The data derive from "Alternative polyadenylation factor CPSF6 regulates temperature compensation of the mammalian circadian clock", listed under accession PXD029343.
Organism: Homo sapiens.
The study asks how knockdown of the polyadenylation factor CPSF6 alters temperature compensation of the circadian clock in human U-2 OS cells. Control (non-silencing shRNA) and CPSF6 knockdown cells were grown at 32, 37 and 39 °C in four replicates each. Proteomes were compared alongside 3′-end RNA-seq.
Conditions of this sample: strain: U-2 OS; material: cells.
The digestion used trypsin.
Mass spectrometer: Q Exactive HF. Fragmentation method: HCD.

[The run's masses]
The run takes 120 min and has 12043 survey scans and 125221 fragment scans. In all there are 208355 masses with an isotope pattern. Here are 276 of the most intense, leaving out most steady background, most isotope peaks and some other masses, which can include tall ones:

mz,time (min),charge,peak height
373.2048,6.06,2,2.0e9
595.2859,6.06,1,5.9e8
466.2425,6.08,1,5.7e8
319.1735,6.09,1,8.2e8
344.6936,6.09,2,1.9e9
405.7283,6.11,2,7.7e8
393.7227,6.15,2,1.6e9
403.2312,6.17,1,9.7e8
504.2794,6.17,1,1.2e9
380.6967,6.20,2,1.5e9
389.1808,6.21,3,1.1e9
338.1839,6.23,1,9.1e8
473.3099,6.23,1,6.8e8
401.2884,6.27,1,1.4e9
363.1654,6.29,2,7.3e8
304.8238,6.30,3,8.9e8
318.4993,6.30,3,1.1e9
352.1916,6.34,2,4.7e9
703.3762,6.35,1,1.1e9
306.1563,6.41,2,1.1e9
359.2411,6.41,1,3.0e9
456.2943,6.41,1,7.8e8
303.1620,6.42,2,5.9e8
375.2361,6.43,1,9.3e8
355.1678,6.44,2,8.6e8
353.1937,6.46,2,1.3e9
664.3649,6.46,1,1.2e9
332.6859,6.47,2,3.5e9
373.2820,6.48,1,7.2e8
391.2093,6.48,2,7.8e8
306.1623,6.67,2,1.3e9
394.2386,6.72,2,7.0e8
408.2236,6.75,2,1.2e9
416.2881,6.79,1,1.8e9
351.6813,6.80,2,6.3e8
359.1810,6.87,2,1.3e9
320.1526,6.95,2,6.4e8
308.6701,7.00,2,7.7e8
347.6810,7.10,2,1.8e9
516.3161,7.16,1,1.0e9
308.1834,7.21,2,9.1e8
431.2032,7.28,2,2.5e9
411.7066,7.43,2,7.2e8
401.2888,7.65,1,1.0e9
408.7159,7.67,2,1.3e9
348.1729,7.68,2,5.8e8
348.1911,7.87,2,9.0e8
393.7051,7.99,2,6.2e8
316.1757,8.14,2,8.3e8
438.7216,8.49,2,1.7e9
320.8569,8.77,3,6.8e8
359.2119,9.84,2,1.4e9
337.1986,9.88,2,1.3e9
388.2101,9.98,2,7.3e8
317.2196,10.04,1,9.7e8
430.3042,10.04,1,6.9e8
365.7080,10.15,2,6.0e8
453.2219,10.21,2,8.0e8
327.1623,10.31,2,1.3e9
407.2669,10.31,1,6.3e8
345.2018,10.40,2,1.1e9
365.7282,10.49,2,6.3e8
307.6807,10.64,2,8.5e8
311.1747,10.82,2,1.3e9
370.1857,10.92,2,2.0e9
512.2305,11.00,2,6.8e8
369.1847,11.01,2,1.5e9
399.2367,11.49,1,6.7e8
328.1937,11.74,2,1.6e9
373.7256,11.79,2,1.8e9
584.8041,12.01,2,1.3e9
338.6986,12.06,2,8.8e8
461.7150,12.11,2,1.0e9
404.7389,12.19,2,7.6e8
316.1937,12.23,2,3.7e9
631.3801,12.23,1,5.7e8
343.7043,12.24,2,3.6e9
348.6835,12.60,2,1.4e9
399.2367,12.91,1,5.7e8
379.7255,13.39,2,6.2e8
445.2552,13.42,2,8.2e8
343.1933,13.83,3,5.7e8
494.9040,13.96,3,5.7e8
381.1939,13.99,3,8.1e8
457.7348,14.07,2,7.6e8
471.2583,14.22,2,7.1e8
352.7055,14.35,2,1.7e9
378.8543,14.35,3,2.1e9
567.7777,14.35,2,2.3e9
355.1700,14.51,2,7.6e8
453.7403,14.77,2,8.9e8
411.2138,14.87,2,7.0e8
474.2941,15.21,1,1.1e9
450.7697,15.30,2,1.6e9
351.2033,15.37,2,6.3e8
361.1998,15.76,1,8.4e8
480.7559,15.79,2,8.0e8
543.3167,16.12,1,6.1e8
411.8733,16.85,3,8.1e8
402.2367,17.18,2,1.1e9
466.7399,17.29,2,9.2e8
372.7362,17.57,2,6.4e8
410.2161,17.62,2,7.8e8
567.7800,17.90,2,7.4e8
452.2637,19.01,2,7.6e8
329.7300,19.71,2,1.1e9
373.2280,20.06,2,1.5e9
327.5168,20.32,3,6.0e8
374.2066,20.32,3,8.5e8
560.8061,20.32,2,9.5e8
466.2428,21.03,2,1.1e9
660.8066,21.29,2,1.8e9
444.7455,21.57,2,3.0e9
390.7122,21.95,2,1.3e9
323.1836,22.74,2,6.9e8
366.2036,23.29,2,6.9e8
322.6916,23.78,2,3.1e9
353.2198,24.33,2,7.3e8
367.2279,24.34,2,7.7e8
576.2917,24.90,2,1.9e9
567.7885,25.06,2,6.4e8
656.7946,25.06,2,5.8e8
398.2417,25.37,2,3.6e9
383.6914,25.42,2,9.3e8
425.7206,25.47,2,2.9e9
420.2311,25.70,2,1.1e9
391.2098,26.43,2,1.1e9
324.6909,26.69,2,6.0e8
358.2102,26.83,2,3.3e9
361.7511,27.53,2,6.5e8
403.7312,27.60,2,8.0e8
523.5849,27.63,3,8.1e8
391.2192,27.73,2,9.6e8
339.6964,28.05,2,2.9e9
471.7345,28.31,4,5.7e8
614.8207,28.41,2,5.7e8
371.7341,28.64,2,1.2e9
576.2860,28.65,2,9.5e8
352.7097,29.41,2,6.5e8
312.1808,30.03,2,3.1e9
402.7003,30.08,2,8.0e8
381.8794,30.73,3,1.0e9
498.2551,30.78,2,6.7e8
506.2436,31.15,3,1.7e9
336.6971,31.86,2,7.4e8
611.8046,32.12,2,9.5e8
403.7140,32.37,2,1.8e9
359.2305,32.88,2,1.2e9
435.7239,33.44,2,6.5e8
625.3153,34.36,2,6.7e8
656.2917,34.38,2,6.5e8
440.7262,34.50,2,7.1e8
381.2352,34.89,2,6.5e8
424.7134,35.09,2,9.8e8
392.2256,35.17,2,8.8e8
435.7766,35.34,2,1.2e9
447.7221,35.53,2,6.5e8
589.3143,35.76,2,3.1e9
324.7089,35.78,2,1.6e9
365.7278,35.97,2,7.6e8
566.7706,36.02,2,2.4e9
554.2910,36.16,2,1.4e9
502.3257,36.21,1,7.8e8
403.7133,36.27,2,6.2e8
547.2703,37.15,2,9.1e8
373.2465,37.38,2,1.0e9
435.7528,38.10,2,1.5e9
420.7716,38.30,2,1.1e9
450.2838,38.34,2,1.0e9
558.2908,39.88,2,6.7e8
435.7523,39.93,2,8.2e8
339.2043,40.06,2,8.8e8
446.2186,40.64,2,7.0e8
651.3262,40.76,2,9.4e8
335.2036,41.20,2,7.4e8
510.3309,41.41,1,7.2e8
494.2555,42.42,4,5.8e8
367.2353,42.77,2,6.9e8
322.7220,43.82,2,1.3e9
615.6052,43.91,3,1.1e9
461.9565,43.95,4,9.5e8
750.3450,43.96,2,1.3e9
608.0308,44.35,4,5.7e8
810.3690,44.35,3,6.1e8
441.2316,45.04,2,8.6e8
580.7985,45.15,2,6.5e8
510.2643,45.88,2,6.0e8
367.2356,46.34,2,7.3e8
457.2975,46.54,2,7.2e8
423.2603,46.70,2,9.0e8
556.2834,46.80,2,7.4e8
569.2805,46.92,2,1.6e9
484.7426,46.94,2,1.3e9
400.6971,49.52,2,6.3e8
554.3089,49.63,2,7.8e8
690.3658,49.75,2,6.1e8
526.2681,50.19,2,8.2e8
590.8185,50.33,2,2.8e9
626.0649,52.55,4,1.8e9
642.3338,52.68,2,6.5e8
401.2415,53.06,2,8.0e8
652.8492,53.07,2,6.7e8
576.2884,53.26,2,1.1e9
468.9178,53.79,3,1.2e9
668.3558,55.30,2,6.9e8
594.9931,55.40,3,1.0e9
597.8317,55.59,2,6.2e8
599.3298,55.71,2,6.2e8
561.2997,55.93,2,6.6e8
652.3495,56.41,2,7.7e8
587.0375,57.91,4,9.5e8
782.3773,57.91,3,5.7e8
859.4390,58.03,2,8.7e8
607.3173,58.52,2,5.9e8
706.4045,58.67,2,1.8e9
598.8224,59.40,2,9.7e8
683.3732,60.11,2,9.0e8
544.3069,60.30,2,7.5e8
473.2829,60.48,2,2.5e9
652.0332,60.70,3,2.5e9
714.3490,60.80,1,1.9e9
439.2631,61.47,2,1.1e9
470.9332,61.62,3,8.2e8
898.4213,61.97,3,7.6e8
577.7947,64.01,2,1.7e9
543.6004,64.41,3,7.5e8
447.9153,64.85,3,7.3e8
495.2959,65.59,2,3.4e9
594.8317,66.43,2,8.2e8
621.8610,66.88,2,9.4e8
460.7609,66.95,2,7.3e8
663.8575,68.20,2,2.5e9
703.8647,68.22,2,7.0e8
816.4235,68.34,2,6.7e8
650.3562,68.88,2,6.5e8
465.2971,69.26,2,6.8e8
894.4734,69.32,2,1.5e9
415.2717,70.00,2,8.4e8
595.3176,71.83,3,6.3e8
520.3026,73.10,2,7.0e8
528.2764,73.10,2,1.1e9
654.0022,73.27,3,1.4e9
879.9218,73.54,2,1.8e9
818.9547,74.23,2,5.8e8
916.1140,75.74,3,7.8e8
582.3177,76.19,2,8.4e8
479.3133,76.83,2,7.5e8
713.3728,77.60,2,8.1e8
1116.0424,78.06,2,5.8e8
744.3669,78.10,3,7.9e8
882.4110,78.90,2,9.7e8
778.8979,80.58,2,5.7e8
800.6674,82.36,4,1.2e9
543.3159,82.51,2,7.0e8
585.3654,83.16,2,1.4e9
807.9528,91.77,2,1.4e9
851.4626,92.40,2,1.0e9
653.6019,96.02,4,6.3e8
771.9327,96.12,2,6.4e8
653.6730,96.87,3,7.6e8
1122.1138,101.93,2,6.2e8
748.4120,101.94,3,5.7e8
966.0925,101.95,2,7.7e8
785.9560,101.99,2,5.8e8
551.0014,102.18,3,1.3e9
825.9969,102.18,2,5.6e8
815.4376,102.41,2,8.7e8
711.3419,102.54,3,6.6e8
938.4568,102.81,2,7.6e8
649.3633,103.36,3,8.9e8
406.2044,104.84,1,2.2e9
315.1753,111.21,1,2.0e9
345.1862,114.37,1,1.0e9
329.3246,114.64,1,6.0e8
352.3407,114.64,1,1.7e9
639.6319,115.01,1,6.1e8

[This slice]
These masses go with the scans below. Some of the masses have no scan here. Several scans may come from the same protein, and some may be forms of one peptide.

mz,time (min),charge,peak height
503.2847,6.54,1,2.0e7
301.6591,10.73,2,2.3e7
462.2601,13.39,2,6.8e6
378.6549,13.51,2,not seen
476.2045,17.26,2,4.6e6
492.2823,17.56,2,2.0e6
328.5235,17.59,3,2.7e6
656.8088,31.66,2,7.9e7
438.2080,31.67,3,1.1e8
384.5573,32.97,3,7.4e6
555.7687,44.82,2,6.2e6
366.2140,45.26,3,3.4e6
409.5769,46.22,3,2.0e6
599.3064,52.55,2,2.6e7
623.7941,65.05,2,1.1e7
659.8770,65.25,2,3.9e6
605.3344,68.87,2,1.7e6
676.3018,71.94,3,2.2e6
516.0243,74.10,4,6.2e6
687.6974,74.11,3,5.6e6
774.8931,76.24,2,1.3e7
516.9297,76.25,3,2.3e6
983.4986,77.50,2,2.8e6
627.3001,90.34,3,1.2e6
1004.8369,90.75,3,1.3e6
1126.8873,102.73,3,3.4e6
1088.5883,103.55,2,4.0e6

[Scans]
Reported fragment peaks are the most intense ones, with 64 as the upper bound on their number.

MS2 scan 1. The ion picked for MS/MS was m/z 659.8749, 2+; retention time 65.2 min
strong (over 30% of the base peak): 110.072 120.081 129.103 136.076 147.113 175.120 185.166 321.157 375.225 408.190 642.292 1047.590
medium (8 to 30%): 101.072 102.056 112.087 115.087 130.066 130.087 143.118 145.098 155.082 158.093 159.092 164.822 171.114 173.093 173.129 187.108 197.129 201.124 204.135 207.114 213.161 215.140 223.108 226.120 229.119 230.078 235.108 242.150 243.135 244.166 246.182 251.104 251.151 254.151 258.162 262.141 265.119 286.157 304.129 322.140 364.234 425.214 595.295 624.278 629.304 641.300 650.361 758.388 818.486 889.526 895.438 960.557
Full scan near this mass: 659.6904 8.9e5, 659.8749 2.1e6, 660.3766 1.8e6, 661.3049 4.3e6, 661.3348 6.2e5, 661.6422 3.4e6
Proposed peptides: {"ATVSAATATWLVK": "99%"}
Labelled peaks:
| m/z | ion |
|---|---|
| 147.11 | y1 |
| 129.10 | y1-H2O |
| 1047.59 | y10 |
| 173.09 | b2 |
| 130.09 | y1-NH3 |
| 254.15 | b3-H2O |
| 818.49 | y7 |
| 889.53 | y8 |
| 244.17 | a3 |
| 960.56 | y9 |
| 159.09 | imm W |
| 155.08 | b2-H2O |
| 145.10 | a2 |
| 246.18 | y2 |

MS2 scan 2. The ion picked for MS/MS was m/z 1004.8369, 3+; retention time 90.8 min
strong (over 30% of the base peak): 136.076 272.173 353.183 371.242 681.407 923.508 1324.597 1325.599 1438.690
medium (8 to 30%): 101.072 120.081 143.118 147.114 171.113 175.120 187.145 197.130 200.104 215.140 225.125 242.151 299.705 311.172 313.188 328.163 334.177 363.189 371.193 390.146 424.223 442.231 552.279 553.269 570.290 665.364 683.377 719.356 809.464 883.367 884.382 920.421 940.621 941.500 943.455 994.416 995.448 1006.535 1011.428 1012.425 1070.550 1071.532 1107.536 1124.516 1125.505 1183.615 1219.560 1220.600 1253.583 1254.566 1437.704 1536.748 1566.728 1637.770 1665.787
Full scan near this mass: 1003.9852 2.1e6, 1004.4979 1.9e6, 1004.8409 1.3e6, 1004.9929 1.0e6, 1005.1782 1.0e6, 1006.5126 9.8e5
Proposed peptides: {"AVYLGELPHDQDVVEYIM[Oxidation]NQPNVVPR selected as M+1": "75%"}
Labelled peaks:
| m/z | ion |
|---|---|
| 272.17 | y2 |
| 681.41 | y6 |
| 136.08 | imm Y |
| 371.24 | y3 |
| 923.51 | y8 |
| 1437.70 | b13 |
| 101.07 | imm Q |
| 334.18 | b3 |
| 1070.55 | y9 |
| 175.12 | y1 |
| 442.23 | int. QDVV |
| 171.11 | b2 |
| 143.12 | a2 |
| 311.17 | int. PNV |
| 809.46 | y7 |
| 390.15 | int. M[Oxidation]NQ |
| 719.36 | b13++ |
| 313.19 | int. NVV |

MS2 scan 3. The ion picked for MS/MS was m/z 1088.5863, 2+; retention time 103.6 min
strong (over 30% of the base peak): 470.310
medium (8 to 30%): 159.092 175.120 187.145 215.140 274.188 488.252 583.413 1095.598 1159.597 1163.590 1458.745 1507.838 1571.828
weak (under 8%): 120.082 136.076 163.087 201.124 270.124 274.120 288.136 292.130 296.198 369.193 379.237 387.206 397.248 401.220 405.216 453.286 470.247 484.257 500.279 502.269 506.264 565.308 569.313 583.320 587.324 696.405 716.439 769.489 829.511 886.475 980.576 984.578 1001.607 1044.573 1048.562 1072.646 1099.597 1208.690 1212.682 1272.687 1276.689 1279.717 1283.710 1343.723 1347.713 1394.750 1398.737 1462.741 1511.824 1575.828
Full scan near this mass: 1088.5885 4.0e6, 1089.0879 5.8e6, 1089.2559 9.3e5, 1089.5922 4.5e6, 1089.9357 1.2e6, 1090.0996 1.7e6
Proposed peptides: {"TLW[Trp->Kynurenin]TVLDAIDQM[Oxidation]WLPVVR": "75%", "TLWTVLDAIDQM[Oxidation]W[Trp->Kynurenin]LPVVR": "5%"}
Labelled peaks, assuming the first:
| m/z | ion |
|---|---|
| 470.31 | y4 |
| 175.12 | y1 |
| 215.14 | b2 |
| 187.15 | a2 |
| 159.09 | imm W |
| 1159.60 | y9 |
| 1571.83 | y13 |
| 488.25 | b4-H2O |
| 274.19 | y2 |
| 1095.60 | y9-CH4SO |
| 1507.84 | y13-CH4SO |
| 1458.75 | y12 |
| 587.32 | b5-H2O |
| 1394.75 | y12-CH4SO |
| 1272.69 | y10 |
| 506.26 | b4 |
| 1343.72 | y11 |
| 1044.57 | y8 |
| 292.13 | int. W[Trp->Kynurenin]T |
| 405.22 | b3 |
| 980.58 | y8-CH4SO |
| 274.12 | int. W[Trp->Kynurenin]T-H2O |
| 1279.72 | y11-CH4SO |
| 201.12 | int. TV |
| 1208.69 | y10-CH4SO |
| 453.29 | y4-NH3 |
| 296.20 | int. PVV |
| 387.21 | b3-H2O |
| 886.48 | y15++ |

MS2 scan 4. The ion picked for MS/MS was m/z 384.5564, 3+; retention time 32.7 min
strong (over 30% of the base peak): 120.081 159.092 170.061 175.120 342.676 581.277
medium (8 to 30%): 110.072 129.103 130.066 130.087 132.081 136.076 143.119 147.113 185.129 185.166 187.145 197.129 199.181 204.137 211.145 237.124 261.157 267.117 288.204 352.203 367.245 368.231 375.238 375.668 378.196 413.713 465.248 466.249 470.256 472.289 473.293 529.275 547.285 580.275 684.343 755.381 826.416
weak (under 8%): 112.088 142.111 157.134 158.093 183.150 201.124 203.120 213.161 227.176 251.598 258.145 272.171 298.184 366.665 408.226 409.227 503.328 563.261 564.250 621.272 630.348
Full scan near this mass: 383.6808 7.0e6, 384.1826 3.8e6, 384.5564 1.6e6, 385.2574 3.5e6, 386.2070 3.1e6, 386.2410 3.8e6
Proposed peptides: {"VLIAAHGN[Deamidated]SLR": "95%"}
Labelled peaks:
| m/z | ion |
|---|---|
| 175.12 | y1 |
| 342.68 | y6++ |
| 185.17 | a2 |
| 110.07 | imm H |
| 547.29 | y5 |
| 237.12 | y4-NH3++ |
| 413.71 | y8++ |
| 288.20 | y2 |
| 826.42 | y8 |
| 375.24 | y3 |
| 378.20 | y7++ |
| 470.26 | y9++ |
| 684.34 | y6 |
| 755.38 | y7 |
| 529.28 | y5-H2O |
| 213.16 | b2 |
| 112.09 | imm R-NH3 |
| 158.09 | y1-NH3 |

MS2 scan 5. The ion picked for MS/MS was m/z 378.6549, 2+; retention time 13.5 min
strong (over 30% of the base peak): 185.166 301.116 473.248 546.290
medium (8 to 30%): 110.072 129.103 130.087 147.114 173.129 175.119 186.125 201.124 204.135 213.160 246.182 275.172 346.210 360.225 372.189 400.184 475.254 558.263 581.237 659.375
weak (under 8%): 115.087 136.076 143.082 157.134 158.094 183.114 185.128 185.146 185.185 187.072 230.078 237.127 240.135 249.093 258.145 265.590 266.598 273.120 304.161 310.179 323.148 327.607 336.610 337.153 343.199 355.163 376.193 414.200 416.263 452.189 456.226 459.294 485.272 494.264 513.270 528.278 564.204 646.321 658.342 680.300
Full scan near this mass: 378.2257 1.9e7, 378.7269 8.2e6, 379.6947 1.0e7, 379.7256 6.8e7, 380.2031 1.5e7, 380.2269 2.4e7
Proposed peptides: no peptide assigned

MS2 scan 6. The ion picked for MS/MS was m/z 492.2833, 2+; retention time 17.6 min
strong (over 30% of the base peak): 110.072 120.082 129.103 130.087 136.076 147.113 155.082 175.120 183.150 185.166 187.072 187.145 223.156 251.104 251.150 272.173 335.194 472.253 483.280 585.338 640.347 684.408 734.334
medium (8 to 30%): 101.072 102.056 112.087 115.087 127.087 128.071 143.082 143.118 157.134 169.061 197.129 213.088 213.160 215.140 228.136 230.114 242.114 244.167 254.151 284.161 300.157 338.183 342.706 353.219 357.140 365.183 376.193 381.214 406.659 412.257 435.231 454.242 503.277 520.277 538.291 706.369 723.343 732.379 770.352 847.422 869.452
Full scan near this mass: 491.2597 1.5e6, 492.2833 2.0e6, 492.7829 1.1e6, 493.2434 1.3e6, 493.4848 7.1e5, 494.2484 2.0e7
Proposed peptides: {"EGIVLHSTK": "99%"}
Labelled peaks:
| m/z | ion |
|---|---|
| 110.07 | imm H |
| 129.10 | y1-H2O |
| 147.11 | y1 |
| 585.34 | y5 |
| 684.41 | y6 |
| 472.25 | y4 |
| 130.09 | y1-NH3 |
| 335.19 | y3 |
| 483.28 | parent-H2O++ |
| 187.07 | b2 |
| 102.06 | a1 |
| 300.16 | b3 |
| 454.24 | y4-H2O |
| 338.18 | int. LHS |
| 169.06 | b2-H2O |
| 381.21 | b4-H2O |
| 342.71 | y6++ |

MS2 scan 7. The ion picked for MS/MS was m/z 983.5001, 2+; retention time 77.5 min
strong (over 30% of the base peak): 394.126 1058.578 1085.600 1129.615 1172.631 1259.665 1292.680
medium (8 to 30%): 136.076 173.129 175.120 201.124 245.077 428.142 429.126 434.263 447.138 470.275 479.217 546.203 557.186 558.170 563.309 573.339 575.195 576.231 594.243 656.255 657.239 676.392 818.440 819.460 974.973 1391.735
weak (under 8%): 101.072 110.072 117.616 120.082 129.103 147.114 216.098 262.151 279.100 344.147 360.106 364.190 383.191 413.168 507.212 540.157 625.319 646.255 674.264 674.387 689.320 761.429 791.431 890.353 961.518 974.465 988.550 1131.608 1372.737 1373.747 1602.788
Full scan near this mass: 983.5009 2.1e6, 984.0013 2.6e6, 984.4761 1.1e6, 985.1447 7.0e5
Proposed peptides: {"SIYDDISSPGLGSTPLTSR": "99%"}
Labelled peaks:
| m/z | ion |
|---|---|
| 1085.60 | y11 |
| 1259.67 | y13 |
| 394.13 | int. YDD |
| 1172.63 | y12 |
| 818.44 | y8 |
| 573.34 | y5 |
| 136.08 | imm Y |
| 201.12 | b2 |
| 594.24 | b5 |
| 173.13 | a2 |
| 576.23 | b5-H2O |
| 974.97 | parent-NH3++ |
| 479.22 | b4 |
| 175.12 | y1 |
| 344.15 | int. DDI |
| 988.55 | y10 |
| 1373.75 | y14 M+1 |
| 262.15 | y2 |
| 674.39 | y6 |
| 279.10 | int. YD |
| 1372.74 | y14 |
| 507.21 | int. IYDD |
| 1602.79 | y16 |
| 689.32 | b6-H2O |
| 364.19 | b3 |

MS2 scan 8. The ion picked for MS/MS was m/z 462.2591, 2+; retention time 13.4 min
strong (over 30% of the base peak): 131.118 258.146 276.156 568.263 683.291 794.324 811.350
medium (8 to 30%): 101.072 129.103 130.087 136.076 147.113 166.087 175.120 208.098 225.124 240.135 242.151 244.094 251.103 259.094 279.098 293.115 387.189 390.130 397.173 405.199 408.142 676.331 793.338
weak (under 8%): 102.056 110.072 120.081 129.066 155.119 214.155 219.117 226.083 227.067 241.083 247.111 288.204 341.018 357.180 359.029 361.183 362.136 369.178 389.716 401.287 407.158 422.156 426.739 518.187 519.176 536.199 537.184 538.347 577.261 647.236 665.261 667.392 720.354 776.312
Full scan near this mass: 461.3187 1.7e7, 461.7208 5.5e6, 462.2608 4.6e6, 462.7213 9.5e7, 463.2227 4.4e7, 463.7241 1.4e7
Proposed peptides: {"AGQEHLLR": "90%"}
Labelled peaks:
| m/z | ion |
|---|---|
| 175.12 | y1 |
| 101.07 | a2 |
| 538.35 | y4 |
| 667.39 | y5 |
| 102.06 | imm E |
| 389.72 | y6-NH3++ |
| 110.07 | imm H |
| 129.07 | b2 |
| 426.74 | y7++ |
| 288.20 | y2 |
| 401.29 | y3 |

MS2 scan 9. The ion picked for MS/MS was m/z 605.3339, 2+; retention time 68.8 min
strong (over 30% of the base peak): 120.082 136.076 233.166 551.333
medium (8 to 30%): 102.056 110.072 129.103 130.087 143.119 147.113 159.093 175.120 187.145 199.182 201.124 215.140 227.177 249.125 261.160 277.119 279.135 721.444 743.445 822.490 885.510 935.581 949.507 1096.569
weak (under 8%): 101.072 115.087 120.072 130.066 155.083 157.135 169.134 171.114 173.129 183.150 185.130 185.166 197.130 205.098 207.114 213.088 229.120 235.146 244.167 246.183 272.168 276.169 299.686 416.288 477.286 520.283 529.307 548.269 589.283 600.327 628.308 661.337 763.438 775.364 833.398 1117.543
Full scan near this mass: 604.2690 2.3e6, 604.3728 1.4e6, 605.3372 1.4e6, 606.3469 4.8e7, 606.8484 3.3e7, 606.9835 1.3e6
Proposed peptides: {"IFGESIM[Oxidation]IGVK": "85%"}
Labelled peaks:
| m/z | ion |
|---|---|
| 120.08 | imm F |
| 233.17 | a2 |
| 129.10 | y1-H2O |
| 949.51 | y9 |
| 885.51 | y9-CH4SO |
| 147.11 | y1 |
| 102.06 | imm E |
| 130.09 | y1-NH3 |
| 261.16 | b2 |
| 1096.57 | y10 |
| 763.44 | y7 |
| 416.29 | y4 |
| 246.18 | y2 |

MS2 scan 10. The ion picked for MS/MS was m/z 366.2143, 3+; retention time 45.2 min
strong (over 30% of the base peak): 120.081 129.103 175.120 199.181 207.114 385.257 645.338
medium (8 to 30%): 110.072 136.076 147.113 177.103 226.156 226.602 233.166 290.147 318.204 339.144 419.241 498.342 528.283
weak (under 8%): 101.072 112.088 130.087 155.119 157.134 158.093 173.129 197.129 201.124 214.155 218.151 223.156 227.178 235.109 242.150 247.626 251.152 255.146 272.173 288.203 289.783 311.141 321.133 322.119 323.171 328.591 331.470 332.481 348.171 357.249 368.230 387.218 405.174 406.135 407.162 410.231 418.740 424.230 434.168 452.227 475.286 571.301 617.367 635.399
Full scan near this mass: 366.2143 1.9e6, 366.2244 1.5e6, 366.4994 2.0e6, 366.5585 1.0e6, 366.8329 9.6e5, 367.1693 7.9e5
Proposed peptides: {"FLSNHIPLR": "99%"}
Labelled peaks:
| m/z | ion |
|---|---|
| 120.08 | imm F |
| 385.26 | y3 |
| 175.12 | y1 |
| 110.07 | imm H |
| 498.34 | y4 |
| 233.17 | a2 |
| 339.14 | int. SNH |
| 318.20 | y5++ |
| 418.74 | y7++ |
| 635.40 | y5 |
| 410.23 | y7-NH3++ |
| 475.29 | y8++ |
| 321.13 | int. SNH-H2O |
| 452.23 | int. LSNH |
| 112.09 | imm R-NH3 |
| 288.20 | y2 |
| 158.09 | y1-NH3 |
| 368.23 | y3-NH3 |

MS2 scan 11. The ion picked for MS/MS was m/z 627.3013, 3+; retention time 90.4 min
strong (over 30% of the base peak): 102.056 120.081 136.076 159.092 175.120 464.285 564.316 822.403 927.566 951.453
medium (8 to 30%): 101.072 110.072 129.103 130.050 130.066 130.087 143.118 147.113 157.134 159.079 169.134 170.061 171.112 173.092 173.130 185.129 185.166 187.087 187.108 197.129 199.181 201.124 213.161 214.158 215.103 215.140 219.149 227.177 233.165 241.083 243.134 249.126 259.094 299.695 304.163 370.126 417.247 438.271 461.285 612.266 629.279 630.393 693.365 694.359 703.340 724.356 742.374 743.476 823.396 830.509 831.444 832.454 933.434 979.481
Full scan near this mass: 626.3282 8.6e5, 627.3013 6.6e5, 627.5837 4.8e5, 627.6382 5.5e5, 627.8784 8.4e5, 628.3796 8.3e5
Proposed peptides: {"QIEEELWEEEFIER selected as M+1": "99%"}
Labelled peaks:
| m/z | ion |
|---|---|
| 120.08 | imm F |
| 159.09 | imm W |
| 175.12 | y1 |
| 822.40 | y6 |
| 951.45 | y7 |
| 102.06 | imm E |
| 564.32 | y4 |
| 693.37 | y5 |
| 304.16 | y2 |
| 417.25 | y3 |
| 101.07 | a1 |
| 629.28 | b5 |
| 724.36 | b6-H2O |
| 933.43 | y7-H2O |
| 214.16 | a2 |

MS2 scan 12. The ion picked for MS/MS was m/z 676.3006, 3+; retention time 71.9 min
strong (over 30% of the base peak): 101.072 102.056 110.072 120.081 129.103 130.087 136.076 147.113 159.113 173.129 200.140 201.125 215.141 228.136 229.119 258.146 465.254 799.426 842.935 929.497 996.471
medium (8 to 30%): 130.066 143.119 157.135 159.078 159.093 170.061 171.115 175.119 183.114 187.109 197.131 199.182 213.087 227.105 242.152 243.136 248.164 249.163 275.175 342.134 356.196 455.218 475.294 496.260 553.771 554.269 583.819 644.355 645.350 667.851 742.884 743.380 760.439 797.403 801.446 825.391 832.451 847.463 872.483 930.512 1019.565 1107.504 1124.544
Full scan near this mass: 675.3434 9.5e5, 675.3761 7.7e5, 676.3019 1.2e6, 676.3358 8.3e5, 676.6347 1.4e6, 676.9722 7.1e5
Proposed peptides: no confident match

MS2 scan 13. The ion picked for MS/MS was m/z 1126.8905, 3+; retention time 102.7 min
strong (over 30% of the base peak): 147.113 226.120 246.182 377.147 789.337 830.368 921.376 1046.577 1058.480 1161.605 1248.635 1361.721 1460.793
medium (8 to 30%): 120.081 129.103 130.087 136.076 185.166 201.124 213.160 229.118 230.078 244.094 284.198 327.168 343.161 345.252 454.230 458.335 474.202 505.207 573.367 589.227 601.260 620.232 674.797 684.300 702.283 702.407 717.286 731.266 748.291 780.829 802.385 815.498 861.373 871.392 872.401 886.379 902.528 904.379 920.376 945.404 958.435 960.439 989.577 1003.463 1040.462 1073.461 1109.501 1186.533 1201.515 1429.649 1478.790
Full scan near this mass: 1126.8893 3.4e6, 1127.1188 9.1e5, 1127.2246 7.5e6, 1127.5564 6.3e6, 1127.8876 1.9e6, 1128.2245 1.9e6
Proposed peptides: {"DLPQTM[Oxidation]DQIQDQFNDLVISDGSSLEDLVVK": "99%"}
Labelled peaks:
| m/z | ion |
|---|---|
| 1248.64 | y12 |
| 1361.72 | y13 |
| 1046.58 | y10 |
| 226.12 | int. PQ |
| 1161.61 | y11 |
| 377.15 | int. FND |
| 1058.48 | b9 |
| 246.18 | y2 |
| 147.11 | y1 |
| 1460.79 | y14 |
| 120.08 | imm F |
| 717.29 | int. PQTM[Oxidation]DQ |
| 201.12 | a2 |
| 244.09 | int. DQ |
| 213.16 | int. LV |
| 902.53 | y8 |
| 129.10 | y1-H2O |
| 343.16 | int. NDL |
| 345.25 | y3 |
| 458.34 | y4 |
| 945.40 | b8 |
| 130.09 | y1-NH3 |
| 185.17 | int. LV-CO |
| 573.37 | y5 |
| 505.21 | int. DQFN |
| 474.20 | int. PQTM[Oxidation] |
| 327.17 | int. PQT |
| 815.50 | y7 |
| 229.12 | b2 |
| 702.41 | y6 |
| 684.30 | b6-H2O |
| 454.23 | b4 |
| 230.08 | int. ND |

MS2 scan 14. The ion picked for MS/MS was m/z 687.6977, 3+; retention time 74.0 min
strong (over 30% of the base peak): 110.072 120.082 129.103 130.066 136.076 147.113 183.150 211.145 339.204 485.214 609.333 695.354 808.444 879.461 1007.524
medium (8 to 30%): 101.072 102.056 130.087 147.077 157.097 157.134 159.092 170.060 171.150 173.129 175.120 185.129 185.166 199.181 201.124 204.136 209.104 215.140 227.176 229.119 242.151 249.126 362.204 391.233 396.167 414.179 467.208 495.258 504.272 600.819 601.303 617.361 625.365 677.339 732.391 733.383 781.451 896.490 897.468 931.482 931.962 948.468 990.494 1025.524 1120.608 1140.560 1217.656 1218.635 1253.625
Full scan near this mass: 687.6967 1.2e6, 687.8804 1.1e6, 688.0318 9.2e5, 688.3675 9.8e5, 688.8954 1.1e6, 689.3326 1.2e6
Proposed peptides: {"EFHAPLIIDEN[Deamidated]GVHELVK": "99%"}
Labelled peaks:
| m/z | ion |
|---|---|
| 129.10 | y1-H2O |
| 879.46 | y8-NH3 |
| 1007.52 | y9-H2O |
| 147.11 | y1 |
| 120.08 | imm F |
| 110.07 | imm H |
| 485.21 | b4 |
| 808.44 | b7 |
| 695.35 | b6 |
| 896.49 | y8 |
| 102.06 | a1 |
| 1140.56 | y10 |
| 130.09 | y1-NH3 |
| 414.18 | b3 |
| 249.13 | a2 |
| 467.21 | b4-H2O |
| 1025.52 | y9 |
| 781.45 | y7 |
| 625.37 | y5 |
| 396.17 | b3-H2O |
| 391.23 | y7++ |
| 677.34 | b6-H2O |
| 1253.63 | y11 |

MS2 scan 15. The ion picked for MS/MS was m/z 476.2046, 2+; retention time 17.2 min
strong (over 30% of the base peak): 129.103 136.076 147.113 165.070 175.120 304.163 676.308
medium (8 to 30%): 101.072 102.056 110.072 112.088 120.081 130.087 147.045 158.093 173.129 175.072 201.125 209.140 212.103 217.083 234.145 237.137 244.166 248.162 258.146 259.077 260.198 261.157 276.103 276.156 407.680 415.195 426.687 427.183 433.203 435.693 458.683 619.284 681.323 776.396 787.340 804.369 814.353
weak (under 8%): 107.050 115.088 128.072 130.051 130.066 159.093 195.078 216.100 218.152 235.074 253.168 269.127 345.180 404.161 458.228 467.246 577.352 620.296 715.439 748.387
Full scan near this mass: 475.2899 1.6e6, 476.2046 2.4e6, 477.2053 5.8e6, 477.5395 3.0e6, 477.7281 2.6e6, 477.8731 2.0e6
Proposed peptides: {"M[Oxidation]QGWEER": "99%"}
Labelled peaks:
| m/z | ion |
|---|---|
| 676.31 | y5 |
| 175.12 | y1 |
| 304.16 | y2 |
| 433.20 | y3 |
| 619.28 | y4 |
| 787.34 | y6-NH3 |
| 101.07 | imm Q |
| 276.10 | b2 |
| 102.06 | imm E |
| 212.10 | b2-CH4SO |
| 112.09 | imm R-NH3 |
| 804.37 | y6 |
| 158.09 | y1-NH3 |
| 415.20 | y3-H2O |
| 259.08 | b2-NH3 |
| 269.13 | b3-CH4SO |
| 159.09 | imm W |

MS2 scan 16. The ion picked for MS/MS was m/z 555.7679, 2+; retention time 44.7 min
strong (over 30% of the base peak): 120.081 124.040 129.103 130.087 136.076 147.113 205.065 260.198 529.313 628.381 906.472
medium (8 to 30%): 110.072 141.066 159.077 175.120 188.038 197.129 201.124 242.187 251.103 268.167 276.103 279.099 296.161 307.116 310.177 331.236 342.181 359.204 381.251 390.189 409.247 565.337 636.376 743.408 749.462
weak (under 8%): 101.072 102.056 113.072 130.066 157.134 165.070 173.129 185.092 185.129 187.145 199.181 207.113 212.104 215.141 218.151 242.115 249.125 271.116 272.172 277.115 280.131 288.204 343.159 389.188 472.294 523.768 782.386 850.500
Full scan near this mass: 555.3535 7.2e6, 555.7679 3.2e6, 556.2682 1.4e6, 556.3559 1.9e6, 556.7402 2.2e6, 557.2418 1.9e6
Proposed peptides: {"GM[Oxidation]YDVGLPSR": "99%"}
Labelled peaks:
| m/z | ion |
|---|---|
| 529.31 | y5 |
| 906.47 | y8 |
| 136.08 | imm Y |
| 628.38 | y6 |
| 205.07 | b2 |
| 359.20 | y3 |
| 743.41 | y7 |
| 175.12 | y1 |
| 141.07 | b2-CH4SO |
| 268.17 | int. GLP |
| 342.18 | y3-NH3 |
| 523.77 | parent-CH4SO++ |
| 472.29 | y4 |
Apparently also in the isolation window: TGTTIAGVVYK, 2+, precursor 555.32. Ions: y1 147.11, b2 159.08, y2 310.18, y3 409.25, y5 565.34, y6 636.38, y7 749.46

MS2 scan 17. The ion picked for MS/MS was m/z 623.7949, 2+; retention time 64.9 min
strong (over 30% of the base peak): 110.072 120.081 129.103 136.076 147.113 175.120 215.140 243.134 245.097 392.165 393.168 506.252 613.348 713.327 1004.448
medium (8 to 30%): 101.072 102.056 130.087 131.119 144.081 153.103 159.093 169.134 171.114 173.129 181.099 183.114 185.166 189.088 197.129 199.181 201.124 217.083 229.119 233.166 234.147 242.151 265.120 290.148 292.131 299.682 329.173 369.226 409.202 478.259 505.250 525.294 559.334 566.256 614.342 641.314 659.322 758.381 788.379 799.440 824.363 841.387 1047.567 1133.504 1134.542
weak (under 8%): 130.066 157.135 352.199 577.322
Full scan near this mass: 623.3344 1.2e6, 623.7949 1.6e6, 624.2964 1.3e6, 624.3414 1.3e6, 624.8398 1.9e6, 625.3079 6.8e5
Proposed peptides: {"IEYQFFEDR": "99%"}
Labelled peaks:
| m/z | ion |
|---|---|
| 136.08 | imm Y |
| 120.08 | imm F |
| 713.33 | y5 |
| 1004.45 | y7 |
| 215.14 | a2 |
| 175.12 | y1 |
| 243.13 | b2 |
| 841.39 | y6 |
| 566.26 | y4 |
| 1133.50 | y8 |
| 101.07 | imm Q |
| 102.06 | imm E |
| 290.15 | y2 |
| 824.36 | y6-NH3 |

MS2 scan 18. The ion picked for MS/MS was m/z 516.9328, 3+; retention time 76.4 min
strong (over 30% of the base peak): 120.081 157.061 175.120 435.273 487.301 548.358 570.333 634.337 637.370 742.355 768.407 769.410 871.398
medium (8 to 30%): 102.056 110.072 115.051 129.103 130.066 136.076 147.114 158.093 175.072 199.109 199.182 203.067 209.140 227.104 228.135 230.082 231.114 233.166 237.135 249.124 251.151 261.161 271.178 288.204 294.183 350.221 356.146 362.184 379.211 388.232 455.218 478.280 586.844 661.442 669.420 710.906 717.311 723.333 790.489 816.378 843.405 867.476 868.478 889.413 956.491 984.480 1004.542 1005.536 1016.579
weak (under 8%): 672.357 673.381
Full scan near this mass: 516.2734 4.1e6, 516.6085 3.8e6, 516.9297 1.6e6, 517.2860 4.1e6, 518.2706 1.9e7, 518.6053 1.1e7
Proposed peptides: {"FPEVEDVVM[Oxidation]VNVR": "99%"}
Labelled peaks:
| m/z | ion |
|---|---|
| 120.08 | imm F |
| 175.12 | y1 |
| 634.34 | y5 |
| 487.30 | y4 |
| 717.31 | b6 |
| 102.06 | imm E |
| 388.23 | y3 |
| 816.38 | b7 |
| 158.09 | y1-NH3 |
Apparently also in the isolation window: EFTRPEEIIFLR, 3+, precursor 517.29. Ions: y2 288.20, y3 435.27, y4 548.36, y5 661.44, y6 790.49, b7 889.41, y8 1016.58

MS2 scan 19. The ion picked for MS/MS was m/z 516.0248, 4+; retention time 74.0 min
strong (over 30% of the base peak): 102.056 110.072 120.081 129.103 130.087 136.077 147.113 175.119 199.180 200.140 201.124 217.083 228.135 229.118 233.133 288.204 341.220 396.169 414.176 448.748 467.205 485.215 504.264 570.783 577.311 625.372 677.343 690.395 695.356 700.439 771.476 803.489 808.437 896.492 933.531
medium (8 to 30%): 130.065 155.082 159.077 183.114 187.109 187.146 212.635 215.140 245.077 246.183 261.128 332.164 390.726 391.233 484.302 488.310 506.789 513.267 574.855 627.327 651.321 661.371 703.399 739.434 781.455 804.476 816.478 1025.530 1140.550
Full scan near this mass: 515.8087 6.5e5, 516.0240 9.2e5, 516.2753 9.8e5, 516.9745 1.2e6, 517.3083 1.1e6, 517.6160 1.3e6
Same neutral mass as scan 14, in a different charge state and at about the same time. The peaks in common include scan 14's b7, y1, y5, y7, y7++, y8, y9 and y10.
Proposed peptides: {"EFHAPLIIDEN[Deamidated]GVHELVK": "99%"}
Labelled peaks:
| m/z | ion |
|---|---|
| 695.36 | b6 |
| 147.11 | y1 |
| 120.08 | imm F |
| 485.22 | b4 |
| 130.09 | y1-NH3 |
| 129.10 | y1-H2O |
| 504.26 | y9-H2O++ |
| 217.08 | int. DE-CO |
| 110.07 | imm H |
| 229.12 | int. ID |
| 201.12 | int. ID-CO |
| 448.75 | y8++ |
| 896.49 | y8 |
| 570.78 | y10++ |
| 414.18 | b3 |
| 467.21 | b4-H2O |
| 396.17 | b3-H2O |
| 808.44 | b7 |
| 625.37 | y5 |
| 102.06 | a1 |
| 677.34 | b6-H2O |
| 1140.55 | y10 |
| 391.23 | y7++ |
| 245.08 | int. DE |
| 1025.53 | y9 |
| 781.46 | y7 |
| 246.18 | y2 |
| 627.33 | y11++ |
| 488.31 | y4 |
| 513.27 | y9++ |

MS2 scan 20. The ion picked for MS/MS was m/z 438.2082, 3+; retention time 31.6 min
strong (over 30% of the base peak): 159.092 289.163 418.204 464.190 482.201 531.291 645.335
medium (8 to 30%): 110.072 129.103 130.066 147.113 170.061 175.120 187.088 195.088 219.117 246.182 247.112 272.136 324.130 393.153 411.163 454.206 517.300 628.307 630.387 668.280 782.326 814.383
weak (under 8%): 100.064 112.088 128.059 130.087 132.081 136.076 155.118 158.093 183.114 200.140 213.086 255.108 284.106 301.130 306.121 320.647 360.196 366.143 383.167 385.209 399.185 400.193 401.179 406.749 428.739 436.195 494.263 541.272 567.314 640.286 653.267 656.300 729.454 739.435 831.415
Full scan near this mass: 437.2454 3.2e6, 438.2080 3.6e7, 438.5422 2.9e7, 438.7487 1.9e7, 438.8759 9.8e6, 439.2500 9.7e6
Proposed peptides: {"HGESAWNLENR": "99%"}
Labelled peaks:
| m/z | ion |
|---|---|
| 159.09 | imm W |
| 482.20 | b5 |
| 418.20 | y3 |
| 531.29 | y4 |
| 645.34 | y5 |
| 289.16 | y2 |
| 464.19 | b5-H2O |
| 110.07 | imm H |
| 628.31 | y5-NH3 |
| 411.16 | b4 |
| 195.09 | b2 |
| 175.12 | y1 |
| 393.15 | b4-H2O |
| 454.21 | a5 |
| 668.28 | b6 |
| 272.14 | y2-NH3 |
| 782.33 | b7 |
| 324.13 | b3 |
| 814.38 | y6-NH3 |
| 400.19 | y3-H2O |
| 401.18 | y3-NH3 |
| 306.12 | b3-H2O |
| 640.29 | a6 |
| 383.17 | a4 |
| 158.09 | y1-NH3 |
| 831.42 | y6 |
| 301.13 | int. WN |
| 112.09 | imm R-NH3 |

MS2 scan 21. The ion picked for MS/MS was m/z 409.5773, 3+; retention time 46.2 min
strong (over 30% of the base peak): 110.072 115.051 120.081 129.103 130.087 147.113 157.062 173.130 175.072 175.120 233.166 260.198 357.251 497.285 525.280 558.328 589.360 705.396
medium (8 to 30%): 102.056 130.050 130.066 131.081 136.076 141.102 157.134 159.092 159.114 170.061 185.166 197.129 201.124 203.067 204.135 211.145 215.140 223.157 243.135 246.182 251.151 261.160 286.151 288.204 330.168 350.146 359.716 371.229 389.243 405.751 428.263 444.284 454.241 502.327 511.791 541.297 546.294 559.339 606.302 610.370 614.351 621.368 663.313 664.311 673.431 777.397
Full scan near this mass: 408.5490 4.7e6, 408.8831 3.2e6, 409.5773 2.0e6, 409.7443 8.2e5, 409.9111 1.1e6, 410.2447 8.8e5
Proposed peptides: {"ERPAAISIEIK": "99%"}
Labelled peaks:
| m/z | ion |
|---|---|
| 147.11 | y1 |
| 525.28 | b5 |
| 129.10 | y1-H2O |
| 589.36 | y5 |
| 130.09 | y1-NH3 |
| 497.29 | a5 |
| 260.20 | y2 |
| 330.17 | int. SIE |
| 454.24 | b4 |
| 371.23 | y3-H2O |
| 102.06 | a1 |
| 389.24 | y3 |
| 502.33 | y4 |
| 286.15 | b2 |

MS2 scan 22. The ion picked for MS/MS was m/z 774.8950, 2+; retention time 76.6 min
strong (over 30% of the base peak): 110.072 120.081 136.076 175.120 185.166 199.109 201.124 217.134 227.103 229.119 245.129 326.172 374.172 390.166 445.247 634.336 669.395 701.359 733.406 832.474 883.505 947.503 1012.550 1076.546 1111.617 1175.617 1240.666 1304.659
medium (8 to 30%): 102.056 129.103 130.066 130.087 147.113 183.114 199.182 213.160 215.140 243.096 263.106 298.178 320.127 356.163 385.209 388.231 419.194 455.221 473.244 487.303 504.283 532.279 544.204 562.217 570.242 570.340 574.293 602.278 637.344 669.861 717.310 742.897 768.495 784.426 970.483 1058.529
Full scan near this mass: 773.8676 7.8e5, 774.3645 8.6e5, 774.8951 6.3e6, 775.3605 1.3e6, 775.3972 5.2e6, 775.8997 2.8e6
The same neutral mass as scan 18, in a different charge state and at about the same time. Shared peaks include that scan's b6, y1, y3, y4 and y5.
Proposed peptides: {"FPEVEDVVM[Oxidation]VNVR": "99%"}
Labelled peaks:
| m/z | ion |
|---|---|
| 1076.55 | y9 |
| 227.10 | int. PE |
| 120.08 | imm F |
| 374.17 | b3 |
| 245.13 | b2 |
| 1012.55 | y9-CH4SO |
| 217.13 | a2 |
| 701.36 | y12++ |
| 1175.62 | y10 |
| 733.41 | y6 |
| 947.50 | y8 |
| 326.17 | int. PEV |
| 883.51 | y8-CH4SO |
| 1304.66 | y11 |
| 1111.62 | y10-CH4SO |
| 175.12 | y1 |
| 201.12 | int. EV-CO |
| 1240.67 | y11-CH4SO |
| 634.34 | y5 |
| 832.47 | y7 |
| 229.12 | int. EV |
| 199.11 | int. PE-CO |
| 445.25 | a4 |
| 473.24 | b4 |
| 570.34 | y5-CH4SO |
| 570.24 | int. PEVED |
| 742.90 | parent-CH4SO++ |
| 487.30 | y4 |
| 388.23 | y3 |
| 102.06 | imm E |
| 717.31 | b6 |
| 356.16 | b3-H2O |
| 1058.53 | y9-H2O |

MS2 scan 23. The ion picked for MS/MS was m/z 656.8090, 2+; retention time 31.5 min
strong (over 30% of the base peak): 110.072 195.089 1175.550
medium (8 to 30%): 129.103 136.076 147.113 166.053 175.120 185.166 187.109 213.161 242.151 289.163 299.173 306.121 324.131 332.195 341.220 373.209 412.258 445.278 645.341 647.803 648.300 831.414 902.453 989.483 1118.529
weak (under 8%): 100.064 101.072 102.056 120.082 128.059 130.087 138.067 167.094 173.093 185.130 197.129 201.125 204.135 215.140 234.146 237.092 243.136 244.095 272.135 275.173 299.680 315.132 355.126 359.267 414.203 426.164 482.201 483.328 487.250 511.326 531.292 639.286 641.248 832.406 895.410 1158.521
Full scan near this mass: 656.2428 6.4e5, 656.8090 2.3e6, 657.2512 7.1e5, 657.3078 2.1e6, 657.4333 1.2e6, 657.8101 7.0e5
Same neutral mass as scan 20, at another charge and at about the same time. Shared peaks include that scan's b2, b3, b5, y1, y2, y4, y5 and y6.
Proposed peptides: {"HGESAWNLENR": "99%"}
Labelled peaks:
| m/z | ion |
|---|---|
| 110.07 | imm H |
| 1175.55 | y10 |
| 195.09 | b2 |
| 989.48 | y8 |
| 1118.53 | y9 |
| 175.12 | y1 |
| 648.30 | parent-NH3++ |
| 647.80 | parent-H2O++ |
| 306.12 | b3-H2O |
| 831.41 | y6 |
| 289.16 | y2 |
| 324.13 | b3 |
| 902.45 | y7 |
| 645.34 | y5 |
| 243.14 | int. LE |
| 102.06 | imm E |
| 244.10 | int. EN |
| 215.14 | int. LE-CO |
| 482.20 | b5 |
| 167.09 | a2 |
| 1158.52 | y10-NH3 |
| 272.14 | y2-NH3 |
| 531.29 | y4 |
| 895.41 | b8 |

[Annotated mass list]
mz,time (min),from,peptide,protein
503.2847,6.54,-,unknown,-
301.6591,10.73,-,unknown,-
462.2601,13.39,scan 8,AGQEHLLR,UAP1 (or a close relative)
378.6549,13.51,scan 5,unknown,-
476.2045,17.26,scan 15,M[Oxidation]QGWEER,RRP1
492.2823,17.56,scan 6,EGIVLHSTK,GNE
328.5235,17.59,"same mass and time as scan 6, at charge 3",EGIVLHSTK,GNE
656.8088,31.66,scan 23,HGESAWNLENR,PGAM1
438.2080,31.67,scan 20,HGESAWNLENR,PGAM1
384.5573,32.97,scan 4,VLIAAHGN[Deamidated]SLR,PGAM1 (or a close relative)
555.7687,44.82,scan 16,GM[Oxidation]YDVGLPSR,UAP1
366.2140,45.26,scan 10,FLSNHIPLR,UGGT1
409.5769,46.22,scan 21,ERPAAISIEIK,STK38
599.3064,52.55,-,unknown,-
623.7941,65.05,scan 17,IEYQFFEDR,UGGT1
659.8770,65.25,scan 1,ATVSAATATWLVK,RUSF1
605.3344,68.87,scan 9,IFGESIM[Oxidation]IGVK,NUP35
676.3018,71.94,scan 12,unknown,-
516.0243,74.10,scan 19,EFHAPLIIDEN[Deamidated]GVHELVK,UAP1
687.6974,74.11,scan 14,EFHAPLIIDEN[Deamidated]GVHELVK,UAP1
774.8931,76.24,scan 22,FPEVEDVVM[Oxidation]VNVR,EIF2S1
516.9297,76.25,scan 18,FPEVEDVVM[Oxidation]VNVR,EIF2S1
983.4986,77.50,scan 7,SIYDDISSPGLGSTPLTSR,NUP35
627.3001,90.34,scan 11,QIEEELWEEEFIER selected as M+1,PAIP2
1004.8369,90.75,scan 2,AVYLGELPHDQDVVEYIM[Oxidation]NQPNVVPR selected as M+1 (uncertain),"UGGT1, if the peptide is right"
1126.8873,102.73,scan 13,DLPQTM[Oxidation]DQIQDQFNDLVISDGSSLEDLVVK,PAIP2
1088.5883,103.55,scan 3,TLW[Trp->Kynurenin]TVLDAIDQM[Oxidation]WLPVVR (uncertain),"PGAM1 (or a close relative), if the peptide is right"

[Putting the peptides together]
- Scans 4, 20 and 23: 2 peptides of Phosphoglycerate mutase 1 (PGAM1, P18669). These scans cover residues 11-21 and 181-191 of its 254 residues. 1 of the peptides could also come from a close relative. Scan 3 may belong here too.
- Scans 7 and 9: 2 peptides of Nucleoporin NUP35 (NUP35, Q8NFH5). These scans cover residues 93-111 and 231-241 of its 326 residues.
- Scans 8, 14, 16 and 19: 3 peptides of UDP-N-acetylhexosamine pyrophosphorylase (UAP1, Q16222). These scans cover residues 13-20, 123-132 and 502-519 of its 522 residues. 1 of the peptides could also come from a close relative.
- Scans 10 and 17: 2 peptides of UDP-glucose:glycoprotein glucosyltransferase 1 (UGGT1, Q9NYU2). These scans cover residues 520-528 and 964-972 of its 1555 residues. Scan 2 may belong here too.
- Scans 11 and 13: 2 peptides of Polyadenylate-binding protein-interacting protein 2 (PAIP2, Q9BPZ3). These scans cover residues 46-59 and 79-108 of its 127 residues.